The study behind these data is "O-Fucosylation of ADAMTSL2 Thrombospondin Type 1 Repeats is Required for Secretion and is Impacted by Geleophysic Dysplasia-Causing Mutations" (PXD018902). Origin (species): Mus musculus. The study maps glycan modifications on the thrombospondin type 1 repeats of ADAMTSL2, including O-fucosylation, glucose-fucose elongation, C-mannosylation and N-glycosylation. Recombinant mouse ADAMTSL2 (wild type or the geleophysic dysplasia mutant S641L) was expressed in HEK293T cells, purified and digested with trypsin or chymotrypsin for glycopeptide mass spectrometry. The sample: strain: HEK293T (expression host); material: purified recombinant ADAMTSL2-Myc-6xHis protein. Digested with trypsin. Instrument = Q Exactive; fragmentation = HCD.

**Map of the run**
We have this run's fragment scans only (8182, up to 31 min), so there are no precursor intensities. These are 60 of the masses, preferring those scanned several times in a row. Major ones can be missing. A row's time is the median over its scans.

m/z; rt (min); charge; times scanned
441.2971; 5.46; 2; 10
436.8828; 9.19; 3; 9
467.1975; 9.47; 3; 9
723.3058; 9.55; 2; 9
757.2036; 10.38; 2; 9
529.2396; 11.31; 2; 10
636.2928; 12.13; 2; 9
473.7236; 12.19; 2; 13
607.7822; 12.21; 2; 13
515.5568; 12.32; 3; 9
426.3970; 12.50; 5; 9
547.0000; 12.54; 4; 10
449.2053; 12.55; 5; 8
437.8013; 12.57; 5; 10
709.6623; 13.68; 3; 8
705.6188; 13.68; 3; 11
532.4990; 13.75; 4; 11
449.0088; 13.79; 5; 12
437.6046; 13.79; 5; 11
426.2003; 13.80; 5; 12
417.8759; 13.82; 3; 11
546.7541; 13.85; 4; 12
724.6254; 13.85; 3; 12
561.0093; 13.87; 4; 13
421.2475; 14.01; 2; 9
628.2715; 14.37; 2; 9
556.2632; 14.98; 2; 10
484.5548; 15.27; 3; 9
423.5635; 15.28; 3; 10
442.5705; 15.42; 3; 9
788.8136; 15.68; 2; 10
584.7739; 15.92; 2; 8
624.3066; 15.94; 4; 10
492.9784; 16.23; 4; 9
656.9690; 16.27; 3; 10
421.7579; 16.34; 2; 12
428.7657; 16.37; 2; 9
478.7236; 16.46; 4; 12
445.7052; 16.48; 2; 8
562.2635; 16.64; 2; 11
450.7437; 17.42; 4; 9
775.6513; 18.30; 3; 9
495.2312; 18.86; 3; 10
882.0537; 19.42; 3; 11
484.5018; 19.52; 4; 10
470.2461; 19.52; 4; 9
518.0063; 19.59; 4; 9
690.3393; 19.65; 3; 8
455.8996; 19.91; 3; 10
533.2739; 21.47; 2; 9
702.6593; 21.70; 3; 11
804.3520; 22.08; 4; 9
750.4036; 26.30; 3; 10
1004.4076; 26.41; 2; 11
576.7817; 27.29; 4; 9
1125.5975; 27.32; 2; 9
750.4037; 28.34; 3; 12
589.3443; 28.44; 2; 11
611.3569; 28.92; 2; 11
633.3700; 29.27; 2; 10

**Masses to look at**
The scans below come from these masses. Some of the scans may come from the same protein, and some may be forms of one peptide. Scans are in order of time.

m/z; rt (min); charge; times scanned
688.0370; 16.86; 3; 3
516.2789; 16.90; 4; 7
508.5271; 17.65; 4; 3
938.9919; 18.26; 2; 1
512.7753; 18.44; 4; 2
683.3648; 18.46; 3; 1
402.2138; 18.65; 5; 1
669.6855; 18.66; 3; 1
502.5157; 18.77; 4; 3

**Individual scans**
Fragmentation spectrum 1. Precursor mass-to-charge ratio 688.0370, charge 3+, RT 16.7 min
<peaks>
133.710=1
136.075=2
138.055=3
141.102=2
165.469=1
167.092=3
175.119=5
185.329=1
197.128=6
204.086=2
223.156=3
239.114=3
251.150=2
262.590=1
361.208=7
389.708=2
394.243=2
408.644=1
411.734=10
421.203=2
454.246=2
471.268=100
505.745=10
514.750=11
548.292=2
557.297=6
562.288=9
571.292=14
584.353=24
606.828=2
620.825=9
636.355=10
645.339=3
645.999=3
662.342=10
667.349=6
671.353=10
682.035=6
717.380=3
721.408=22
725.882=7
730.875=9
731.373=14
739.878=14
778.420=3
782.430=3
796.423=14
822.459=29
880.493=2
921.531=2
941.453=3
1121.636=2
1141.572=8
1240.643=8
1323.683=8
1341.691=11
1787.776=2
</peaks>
Peak identities:
y(1) +R	175.119
y(5)	471.268
y(6) +I	584.353
y(7) +H	721.408
y(7)^2	361.208
y(8) +T	822.459
y(8)^2	411.734
y(9) +V	921.531
y(11) +SL	1121.636
b(7)^2	389.708
b(8) +Y	941.453
b(9)^2 +S	514.750
b(10) +L	1141.572
b(10)^2	571.292
b(11) +V	1240.643
b(11)^2	620.825
b(12) +T	1341.691
b(12)^2	671.353
b(13)^2 +H	739.878
b(14)^2 +I	796.423
y(5)-17	454.246
b(9)-18^2	505.745
b(10)-18^2	562.288
b(12)-18	1323.683
b(12)-18^2	662.342
b(13)-18^2	730.875
b(13)-17^2	731.373
prec-18^3	682.035
internal-HL-28	223.156
internal-TH	239.114
internal-HL	251.150
imm Y	136.075
Shortlist:
1. [+57.0215]-KGNNHLGYSLVTHIPAGAR	35%
2. K[+57.0215]GNNHLGYSLVTHIPAGAR	15%
3. KGNNH[+57.0215]LGYSLVTHIPAGAR	15%

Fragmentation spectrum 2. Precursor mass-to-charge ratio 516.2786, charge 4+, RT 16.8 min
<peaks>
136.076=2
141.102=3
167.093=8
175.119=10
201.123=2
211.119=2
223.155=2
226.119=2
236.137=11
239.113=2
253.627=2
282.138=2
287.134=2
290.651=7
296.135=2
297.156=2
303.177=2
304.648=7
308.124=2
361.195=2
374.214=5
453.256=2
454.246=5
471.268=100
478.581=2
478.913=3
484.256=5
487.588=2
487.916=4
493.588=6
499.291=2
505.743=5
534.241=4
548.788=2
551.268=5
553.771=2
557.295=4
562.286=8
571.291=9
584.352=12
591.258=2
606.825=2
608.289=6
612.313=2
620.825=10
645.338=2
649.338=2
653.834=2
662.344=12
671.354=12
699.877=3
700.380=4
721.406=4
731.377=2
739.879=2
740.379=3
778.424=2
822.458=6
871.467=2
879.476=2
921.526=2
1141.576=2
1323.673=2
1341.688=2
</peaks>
Peak identities: nothing assigned
Shortlist: none found

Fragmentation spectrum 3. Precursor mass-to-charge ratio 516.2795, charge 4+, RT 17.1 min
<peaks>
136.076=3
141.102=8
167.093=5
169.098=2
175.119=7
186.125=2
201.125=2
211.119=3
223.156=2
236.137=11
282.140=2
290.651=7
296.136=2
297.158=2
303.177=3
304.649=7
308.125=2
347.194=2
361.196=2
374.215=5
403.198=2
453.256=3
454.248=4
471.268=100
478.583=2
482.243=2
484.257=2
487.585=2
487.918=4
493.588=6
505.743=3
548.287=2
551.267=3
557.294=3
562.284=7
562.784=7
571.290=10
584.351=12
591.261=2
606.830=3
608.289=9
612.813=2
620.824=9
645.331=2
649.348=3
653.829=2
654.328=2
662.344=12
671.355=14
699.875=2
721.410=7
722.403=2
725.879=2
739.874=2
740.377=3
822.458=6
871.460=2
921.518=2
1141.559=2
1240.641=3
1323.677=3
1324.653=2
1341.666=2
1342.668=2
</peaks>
Peak identities: nothing assigned
Shortlist: unknown

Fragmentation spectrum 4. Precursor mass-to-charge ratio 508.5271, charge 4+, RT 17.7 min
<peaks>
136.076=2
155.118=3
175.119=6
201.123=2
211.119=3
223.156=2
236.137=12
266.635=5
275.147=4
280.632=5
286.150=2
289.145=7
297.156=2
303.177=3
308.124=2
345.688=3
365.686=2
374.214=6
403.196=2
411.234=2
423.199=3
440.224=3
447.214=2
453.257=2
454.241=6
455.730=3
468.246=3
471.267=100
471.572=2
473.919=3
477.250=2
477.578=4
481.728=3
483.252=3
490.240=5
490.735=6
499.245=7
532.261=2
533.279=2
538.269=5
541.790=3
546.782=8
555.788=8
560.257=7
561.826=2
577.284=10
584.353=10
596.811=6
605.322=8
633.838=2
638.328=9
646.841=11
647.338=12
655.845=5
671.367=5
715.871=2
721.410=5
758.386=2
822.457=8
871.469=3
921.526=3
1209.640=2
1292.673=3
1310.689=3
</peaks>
Peak identities:
y(1) +R	175.119
y(3) +GA	303.177
y(4) +A	374.214
y(5) +P	471.267
y(5)^2	236.137
y(6) +I	584.353
y(7) +H	721.410
y(8) +T	822.457
y(9) +V	921.526
y(13)^2	671.367
b(1) +[+26.0157]-K	155.118
b(4) +GNN	440.224
b(5) +H	577.284
b(5)^2	289.145
b(6)^2 +L	345.688
b(8)^2 +GY	455.730
b(9)^2 +S	499.245
b(10)^2 +L	555.788
b(11) +V	1209.640
b(11)^2	605.322
b(12) +T	1310.689
b(12)^2	655.845
b(13)^3 +H	483.252
y(3)-17	286.150
y(5)-17	454.241
b(4)-17	423.199
b(5)-17	560.257
b(5)-17^2	280.632
b(7)-17^2	365.686
b(8)-17^2	447.214
b(9)-18^2	490.240
b(9)-17^2	490.735
b(10)-18^2	546.782
b(11)-17^2	596.811
b(12)-18	1292.673
b(12)-18^2	646.841
b(12)-17^2	647.338
internal-SL	201.123
internal-PAGA	297.156
internal-GYS	308.124
imm Y	136.076
Shortlist:
1. [+26.0157]-KGNNHLGYSLVTHIPAGAR	90%

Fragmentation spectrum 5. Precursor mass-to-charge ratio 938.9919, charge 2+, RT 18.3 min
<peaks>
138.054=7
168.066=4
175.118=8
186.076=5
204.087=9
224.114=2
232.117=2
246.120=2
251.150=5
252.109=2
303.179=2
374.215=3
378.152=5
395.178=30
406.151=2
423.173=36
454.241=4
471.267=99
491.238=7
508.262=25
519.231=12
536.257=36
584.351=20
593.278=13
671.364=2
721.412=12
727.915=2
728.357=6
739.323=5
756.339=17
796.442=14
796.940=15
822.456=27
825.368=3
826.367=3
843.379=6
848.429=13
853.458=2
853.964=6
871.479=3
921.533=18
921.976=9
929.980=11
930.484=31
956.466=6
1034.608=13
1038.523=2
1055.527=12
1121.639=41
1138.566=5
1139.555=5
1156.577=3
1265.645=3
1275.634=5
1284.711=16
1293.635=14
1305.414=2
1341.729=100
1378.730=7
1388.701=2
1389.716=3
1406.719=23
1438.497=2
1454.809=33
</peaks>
Against scan 4, this peptide measures about 154.11 Da lighter. The peaks in common include that scan's y(3), y(4), y(5), y(6), y(7), y(8), y(9) and y(13)^2. Moved by the same mass: that scan's b(5) to 423.173 (b(4) here), b(11) to 1055.527 (b(10) here), b(12) to 1156.577 (b(11) here).
Peak identities:
y(1) +R	175.118
y(3) +GA	303.179
y(4) +A	374.215
y(5) +P	471.267
y(6) +I	584.351
y(7) +H	721.412
y(8) +T	822.456
y(9) +V	921.533
y(10) +L	1034.608
y(11) +S	1121.639
y(12) +Y	1284.711
y(13) +G	1341.729
y(13)^2	671.364
y(14) +L	1454.809
y(14)^2	727.915
y(15)^2 +H	796.442
y(16)^2 +N	853.458
b(4)	423.173
b(5) +L	536.257
b(6) +G	593.278
b(7) +Y	756.339
b(8) +S	843.379
b(9) +L	956.466
b(10) +V	1055.527
b(11) +T	1156.577
b(12) +H	1293.635
b(13) +I	1406.719
y(5)-17	454.241
b(4)-17	406.151
b(5)-17	519.231
b(7)-17	739.323
b(8)-18	825.368
b(11)-18	1138.566
b(11)-17	1139.555
b(12)-18	1275.634
b(13)-18	1388.701
b(13)-17	1389.716
a(4)	395.178
a(5)	508.262
a(12)	1265.645
a(13)	1378.730
prec-18^2	929.980
prec-17^2	930.484
internal-NH-28	224.114
internal-HL	251.150
internal-NH	252.109
y(15)^2 isotope	796.940
b(8)-18 isotope	826.367
Shortlist:
1. GNNHLGYSLVTHIPAGAR	99%

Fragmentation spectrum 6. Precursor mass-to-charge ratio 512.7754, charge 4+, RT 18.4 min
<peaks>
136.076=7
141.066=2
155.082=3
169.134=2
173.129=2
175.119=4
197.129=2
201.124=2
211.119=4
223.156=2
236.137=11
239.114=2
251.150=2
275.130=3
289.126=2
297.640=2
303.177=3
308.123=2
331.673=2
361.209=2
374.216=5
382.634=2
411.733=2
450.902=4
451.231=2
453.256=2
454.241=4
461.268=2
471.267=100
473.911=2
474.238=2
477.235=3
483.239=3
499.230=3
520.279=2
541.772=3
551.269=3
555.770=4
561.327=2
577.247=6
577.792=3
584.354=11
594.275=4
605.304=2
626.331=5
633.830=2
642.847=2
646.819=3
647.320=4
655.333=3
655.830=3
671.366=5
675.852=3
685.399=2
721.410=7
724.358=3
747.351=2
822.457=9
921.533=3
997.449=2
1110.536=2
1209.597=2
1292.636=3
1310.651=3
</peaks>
Compared with scan 4, this peptide measures about 16.99 Da heavier. Shared peaks include scan 4's y(4), y(5), y(5)^2, y(6), y(7), y(8), y(9) and y(13)^2. Shifted by that mass, divided by the ion's charge: that scan's b(5) to 594.275, b(5)^2 to 297.640.
Peak identities:
y(1) +R	175.119
y(3) +GA	303.177
y(4) +A	374.216
y(5) +P	471.267
y(5)^2	236.137
y(6) +I	584.354
y(7) +H	721.410
y(7)^2	361.209
y(8) +T	822.457
y(8)^2	411.733
y(9) +V	921.533
y(9)^2	461.268
y(11)^2 +SL	561.327
y(13)^2 +GY	671.366
y(18)^3	626.331
b(5)	594.275
b(5)^2	297.640
y(5)-17	454.241
b(2)-18	211.119
b(5)-17	577.247
b(5)-17^2	289.126
b(7)-17	747.351
b(9)-17	997.449
b(9)-17^2	499.230
b(10)-17	1110.536
b(10)-17^2	555.770
b(11)-17	1209.597
b(11)-17^2	605.304
b(12)-17	1310.651
b(12)-18^2	655.333
b(12)-17^2	655.830
b(13)-17^2	724.358
internal-SL-28	173.129
internal-SL	201.124
internal-HL-28	223.156
internal-TH	239.114
internal-HL	251.150
internal-GYS	308.123
imm Y	136.076
Shortlist:
1. [+43.0058]-KGNNHLGYSLVTHIPAGAR	90%

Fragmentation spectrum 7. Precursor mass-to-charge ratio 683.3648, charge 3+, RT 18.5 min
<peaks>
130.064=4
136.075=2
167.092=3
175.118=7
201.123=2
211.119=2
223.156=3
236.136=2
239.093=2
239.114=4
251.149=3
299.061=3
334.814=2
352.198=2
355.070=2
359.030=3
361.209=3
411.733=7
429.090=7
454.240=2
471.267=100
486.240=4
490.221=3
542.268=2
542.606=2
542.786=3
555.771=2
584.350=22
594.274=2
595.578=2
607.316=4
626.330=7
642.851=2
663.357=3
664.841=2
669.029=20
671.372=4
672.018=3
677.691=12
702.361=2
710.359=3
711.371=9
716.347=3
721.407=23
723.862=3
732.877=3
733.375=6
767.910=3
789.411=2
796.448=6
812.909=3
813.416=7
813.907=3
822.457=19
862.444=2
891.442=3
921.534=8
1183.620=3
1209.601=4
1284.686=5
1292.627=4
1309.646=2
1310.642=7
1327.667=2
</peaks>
Same neutral mass as scan 6, in a different charge state and at about the same time. Recurring here: scan 6's y(6), y(7), y(7)^2, y(8), y(8)^2, y(9), y(13)^2 and y(18)^3.
Peak identities:
y(1) +R	175.118
y(5)	471.267
y(5)^2	236.136
y(6) +I	584.350
y(7) +H	721.407
y(7)^2	361.209
y(8) +T	822.457
y(8)^2	411.733
y(9) +V	921.534
y(12) +YSL	1284.686
y(12)^2	642.851
y(13)^2 +G	671.372
y(15)^2 +HL	796.448
y(18)^3 +GNN	626.330
b(5)	594.274
b(12)	1327.667
b(13)^2 +H	732.877
b(14)^2 +I	789.411
y(5)-17	454.240
b(2)-18	211.119
b(10)-17^2	555.771
b(11)-17	1209.601
b(12)-18	1309.646
b(12)-17	1310.642
b(13)-18^2	723.862
prec-17^3	677.691
internal-SL	201.123
internal-HL-28	223.156
internal-TH	239.114
internal-HL	251.149
internal-THI	352.198
imm Y	136.075
Shortlist:
1. [+43.0058]-KGNNHLGYSLVTHIPAGAR	85%

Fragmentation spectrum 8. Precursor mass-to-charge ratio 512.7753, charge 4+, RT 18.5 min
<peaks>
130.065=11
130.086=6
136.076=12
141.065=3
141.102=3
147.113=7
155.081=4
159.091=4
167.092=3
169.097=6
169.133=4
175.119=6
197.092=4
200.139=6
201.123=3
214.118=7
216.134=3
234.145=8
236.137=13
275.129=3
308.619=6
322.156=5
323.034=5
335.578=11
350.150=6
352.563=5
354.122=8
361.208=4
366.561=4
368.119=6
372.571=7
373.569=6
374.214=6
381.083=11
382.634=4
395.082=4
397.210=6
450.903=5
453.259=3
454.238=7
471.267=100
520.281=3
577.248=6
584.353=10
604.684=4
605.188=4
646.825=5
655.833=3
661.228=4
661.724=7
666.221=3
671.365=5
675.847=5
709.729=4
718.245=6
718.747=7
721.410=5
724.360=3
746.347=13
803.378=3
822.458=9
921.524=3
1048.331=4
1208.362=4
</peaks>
Peak identities:
y(1) +R	175.119
y(4) +AGA	374.214
y(5) +P	471.267
y(5)^2	236.137
y(6) +I	584.353
y(7) +H	721.410
y(7)^2	361.208
y(8) +T	822.458
y(9) +V	921.524
y(13)^2	671.365
y(5)-17	454.238
b(5)-17	577.248
b(12)-17^2	655.833
b(13)-17^2	724.360
internal-PA-28	141.102
internal-PA	169.097
internal-SL	201.123
imm Y	136.076
Shortlist:
1. [+43.0058]-KGNNHLGYSLVTHIPAGAR	35%

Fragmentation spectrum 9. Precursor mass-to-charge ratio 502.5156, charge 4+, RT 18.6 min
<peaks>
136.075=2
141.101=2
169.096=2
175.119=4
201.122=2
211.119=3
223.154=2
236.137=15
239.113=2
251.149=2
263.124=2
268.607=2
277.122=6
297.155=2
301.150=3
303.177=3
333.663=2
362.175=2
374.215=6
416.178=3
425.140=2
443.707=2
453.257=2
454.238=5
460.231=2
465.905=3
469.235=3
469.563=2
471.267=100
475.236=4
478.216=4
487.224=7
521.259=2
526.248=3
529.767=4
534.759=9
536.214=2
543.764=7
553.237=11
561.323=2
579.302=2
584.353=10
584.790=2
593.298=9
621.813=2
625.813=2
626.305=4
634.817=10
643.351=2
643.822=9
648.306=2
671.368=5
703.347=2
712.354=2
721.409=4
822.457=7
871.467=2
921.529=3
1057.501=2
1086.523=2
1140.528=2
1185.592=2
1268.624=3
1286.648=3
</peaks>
Relative to scan 4, this peptide measures about 24.05 Da lighter. The peaks in common include that scan's y(4), y(5), y(5)^2, y(6), y(7), y(8), y(9) and y(13)^2. Shifted by that mass, divided by the ion's charge: scan 4's b(4) to 416.178, b(5) to 553.237, b(5)^2 to 277.122, b(6)^2 to 333.663, b(8)^2 to 443.707.
Peak identities:
y(1) +R	175.119
y(3) +GA	303.177
y(4) +A	374.215
y(5) +P	471.267
y(5)^2	236.137
y(6) +I	584.353
y(7) +H	721.409
y(8) +T	822.457
y(9) +V	921.529
y(11)^2 +SL	561.323
y(13)^2 +GY	671.368
b(3) +KGN[+0.9840]	301.150
b(4) +N[+0.9840]	416.178
b(5) +H	553.237
b(5)^2	277.122
b(6)^2 +L	333.663
b(7)^2 +G	362.175
b(8)^2 +Y	443.707
b(9)^2 +S	487.224
b(10) +L	1086.523
b(10)^2	543.764
b(11) +V	1185.592
b(11)^2	593.298
b(12) +T	1286.648
b(12)^2	643.822
b(13)^2 +H	712.354
b(13)^3	475.236
y(5)-17	454.238
b(2)-17	169.096
b(5)-17	536.214
b(5)-17^2	268.607
b(6)-18	648.306
b(9)-18^2	478.216
b(10)-18^2	534.759
b(11)-17^2	584.790
b(12)-18	1268.624
b(12)-18^2	634.817
b(13)-18^2	703.347
internal-SL	201.122
internal-TH-28	211.119
internal-HL-28	223.154
internal-TH	239.113
internal-HL	251.149
internal-PAGA	297.155
internal-GN[+0.9840]N[+0.9840]H	425.140
imm Y	136.075
Shortlist:
1. KGN[+0.9840]N[+0.9840]HLGYSLVTHIPAGAR	98%

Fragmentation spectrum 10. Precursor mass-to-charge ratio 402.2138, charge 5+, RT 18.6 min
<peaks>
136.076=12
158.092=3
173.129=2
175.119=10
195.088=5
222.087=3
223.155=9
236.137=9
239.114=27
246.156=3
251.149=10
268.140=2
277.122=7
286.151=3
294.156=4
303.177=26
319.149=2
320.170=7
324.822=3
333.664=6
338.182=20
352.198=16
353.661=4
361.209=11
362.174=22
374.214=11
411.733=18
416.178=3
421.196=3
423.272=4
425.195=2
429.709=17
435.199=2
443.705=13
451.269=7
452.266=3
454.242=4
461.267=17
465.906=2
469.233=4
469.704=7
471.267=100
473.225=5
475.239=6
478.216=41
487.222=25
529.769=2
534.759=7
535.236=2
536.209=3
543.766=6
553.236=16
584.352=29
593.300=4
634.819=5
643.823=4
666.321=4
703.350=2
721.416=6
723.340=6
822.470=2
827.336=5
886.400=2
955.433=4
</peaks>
Same neutral mass as scan 9, in a different charge state and at about the same time. Shared peaks include that scan's b(13)^3, y(1), y(3), y(4), y(5), y(5)^2, y(6) and y(7).
Peak identities:
y(1) +R	175.119
y(2) +A	246.156
y(3) +G	303.177
y(4) +A	374.214
y(5) +P	471.267
y(5)^2	236.137
y(6) +I	584.352
y(7) +H	721.416
y(7)^2	361.209
y(8)^2 +T	411.733
y(9)^2 +V	461.267
b(4)	416.178
b(5) +H	553.236
b(5)^2	277.122
b(6) +L	666.321
b(6)^2	333.664
b(7) +G	723.340
b(7)^2	362.174
b(8) +Y	886.400
b(8)^2	443.705
b(9)^2 +S	487.222
b(10)^2 +L	543.766
b(11)^2 +V	593.300
b(12)^2 +T	643.823
b(13)^3 +H	475.239
y(1)-17	158.092
y(3)-17	286.151
y(5)-17	454.242
y(9)-18^2	452.266
b(5)-17	536.209
b(7)-17^2	353.661
b(9)-18	955.433
b(9)-18^2	478.216
b(10)-18^2	534.759
b(12)-18^2	634.819
b(13)-18^2	703.350
internal-HL-28	223.155
internal-TH	239.114
internal-HL	251.149
internal-VTH-18	320.170
internal-VTH	338.182
internal-THI	352.198
internal-LVTH	451.269
imm Y	136.076
Shortlist:
1. KGN[+0.9840]N[+0.9840]HLGYSLVTHIPAGAR	95%

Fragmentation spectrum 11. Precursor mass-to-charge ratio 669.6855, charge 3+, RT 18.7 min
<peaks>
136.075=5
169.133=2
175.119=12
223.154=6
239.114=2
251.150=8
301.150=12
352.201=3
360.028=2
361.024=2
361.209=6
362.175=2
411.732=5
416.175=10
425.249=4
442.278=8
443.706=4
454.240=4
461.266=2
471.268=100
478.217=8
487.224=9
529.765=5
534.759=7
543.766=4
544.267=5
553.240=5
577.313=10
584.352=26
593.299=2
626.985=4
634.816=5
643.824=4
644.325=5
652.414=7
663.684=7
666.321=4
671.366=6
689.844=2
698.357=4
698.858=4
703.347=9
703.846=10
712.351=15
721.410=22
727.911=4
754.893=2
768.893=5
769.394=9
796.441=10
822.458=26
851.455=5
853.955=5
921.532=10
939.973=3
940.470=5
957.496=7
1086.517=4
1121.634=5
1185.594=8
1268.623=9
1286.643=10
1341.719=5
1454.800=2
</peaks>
Same neutral mass as scan 9, at another charge and at about the same time. Shared peaks include that scan's b(13)^2, y(1), y(5), y(6), y(7), y(8), y(9) and y(13)^2.
Peak identities:
y(1) +R	175.119
y(5)	471.268
y(6) +I	584.352
y(7) +H	721.410
y(7)^2	361.209
y(8) +T	822.458
y(8)^2	411.732
y(9) +V	921.532
y(9)^2	461.266
y(11) +SL	1121.634
y(13) +GY	1341.719
y(13)^2	671.366
y(14) +L	1454.800
y(14)^2	727.911
y(15)^2 +H	796.441
y(16)^2 +N[+0.9840]	853.955
y(18)^2 +GN[+0.9840]	939.973
y(18)^3	626.985
b(3) +KGN[+0.9840]	301.150
b(4) +N[+0.9840]	416.175
b(5) +H	553.240
b(6) +L	666.321
b(7)^2 +G	362.175
b(8)^2 +Y	443.706
b(9)^2 +S	487.224
b(10) +L	1086.517
b(10)^2	543.766
b(11) +V	1185.594
b(11)^2	593.299
b(12) +T	1286.643
b(12)^2	643.824
b(13)^2 +H	712.351
b(14)^2 +I	768.893
y(5)-17	454.240
b(9)-18^2	478.217
b(10)-18^2	534.759
b(12)-18	1268.623
b(12)-18^2	634.816
b(13)-18^2	703.347
b(13)-17^2	703.846
prec-18^3	663.684
internal-HL-28	223.154
internal-TH	239.114
internal-HL	251.150
imm Y	136.075
b(12)^2 isotope	644.325
b(14)^2 isotope	769.394
y(18)^2 isotope	940.470
Shortlist:
1. KGN[+0.9840]N[+0.9840]HLGYSLVTHIPAGAR	98%

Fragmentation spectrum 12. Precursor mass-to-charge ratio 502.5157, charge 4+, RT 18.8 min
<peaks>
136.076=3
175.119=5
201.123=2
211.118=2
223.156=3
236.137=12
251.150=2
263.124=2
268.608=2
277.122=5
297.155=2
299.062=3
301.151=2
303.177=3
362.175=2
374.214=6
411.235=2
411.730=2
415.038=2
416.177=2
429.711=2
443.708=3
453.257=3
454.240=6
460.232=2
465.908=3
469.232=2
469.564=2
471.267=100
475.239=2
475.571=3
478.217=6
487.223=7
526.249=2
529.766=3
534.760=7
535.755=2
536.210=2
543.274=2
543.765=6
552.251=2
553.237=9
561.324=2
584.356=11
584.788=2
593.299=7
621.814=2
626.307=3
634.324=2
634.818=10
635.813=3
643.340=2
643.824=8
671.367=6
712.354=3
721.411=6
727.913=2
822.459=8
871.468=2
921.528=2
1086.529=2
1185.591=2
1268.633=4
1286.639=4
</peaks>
Same precursor as scan 9 and at about the same time. Recurring here: scan 9's y(5), y(5)^2, y(6), y(7), y(8), y(9), y(11)^2 and y(13)^2.
Peak identities:
y(1) +R	175.119
y(3) +GA	303.177
y(4) +A	374.214
y(5) +P	471.267
y(5)^2	236.137
y(6) +I	584.356
y(7) +H	721.411
y(8) +T	822.459
y(8)^2	411.730
y(9) +V	921.528
y(11)^2 +SL	561.324
y(13)^2 +GY	671.367
y(14)^2 +L	727.913
b(3) +KGN[+0.9840]	301.151
b(4) +N[+0.9840]	416.177
b(5) +H	553.237
b(5)^2	277.122
b(7)^2 +LG	362.175
b(8)^2 +Y	443.708
b(9)^2 +S	487.223
b(10) +L	1086.529
b(10)^2	543.765
b(11) +V	1185.591
b(11)^2	593.299
b(12) +T	1286.639
b(12)^2	643.824
b(13)^2 +H	712.354
b(13)^3	475.239
y(5)-17	454.240
b(5)-17	536.210
b(5)-17^2	268.608
b(9)-18^2	478.217
b(10)-18^2	534.760
b(11)-17^2	584.788
b(12)-18	1268.633
b(12)-18^2	634.818
internal-SL	201.123
internal-HL-28	223.156
internal-HL	251.150
internal-PAGA	297.155
imm Y	136.076
b(13)^3 isotope	475.571
Shortlist:
1. KGN[+0.9840]N[+0.9840]HLGYSLVTHIPAGAR	98%

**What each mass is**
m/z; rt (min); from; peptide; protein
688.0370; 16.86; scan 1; [+57.0215]-KGNNHLGYSLVTHIPAGAR (only a guess); Adamtsl2, if the peptide is right
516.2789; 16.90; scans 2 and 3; unassigned; -
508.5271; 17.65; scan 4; [+26.0157]-KGNNHLGYSLVTHIPAGAR; Adamtsl2
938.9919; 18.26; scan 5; GNNHLGYSLVTHIPAGAR; Adamtsl2
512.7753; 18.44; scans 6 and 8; [+43.0058]-KGNNHLGYSLVTHIPAGAR; Adamtsl2
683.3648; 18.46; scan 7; [+43.0058]-KGNNHLGYSLVTHIPAGAR; Adamtsl2
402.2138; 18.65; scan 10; KGN[+0.9840]N[+0.9840]HLGYSLVTHIPAGAR; Adamtsl2
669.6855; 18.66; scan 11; KGN[+0.9840]N[+0.9840]HLGYSLVTHIPAGAR; Adamtsl2
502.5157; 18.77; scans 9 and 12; KGN[+0.9840]N[+0.9840]HLGYSLVTHIPAGAR; Adamtsl2

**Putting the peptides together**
- Scans 4, 5, 6, 7, 9, 10, 11 and 12: 2 peptides of ADAMTS-like protein 2 (Adamtsl2, Q7TSK7). These scans cover residues 222-240 of its 957 residues. Scans 1 and 8 may belong here too.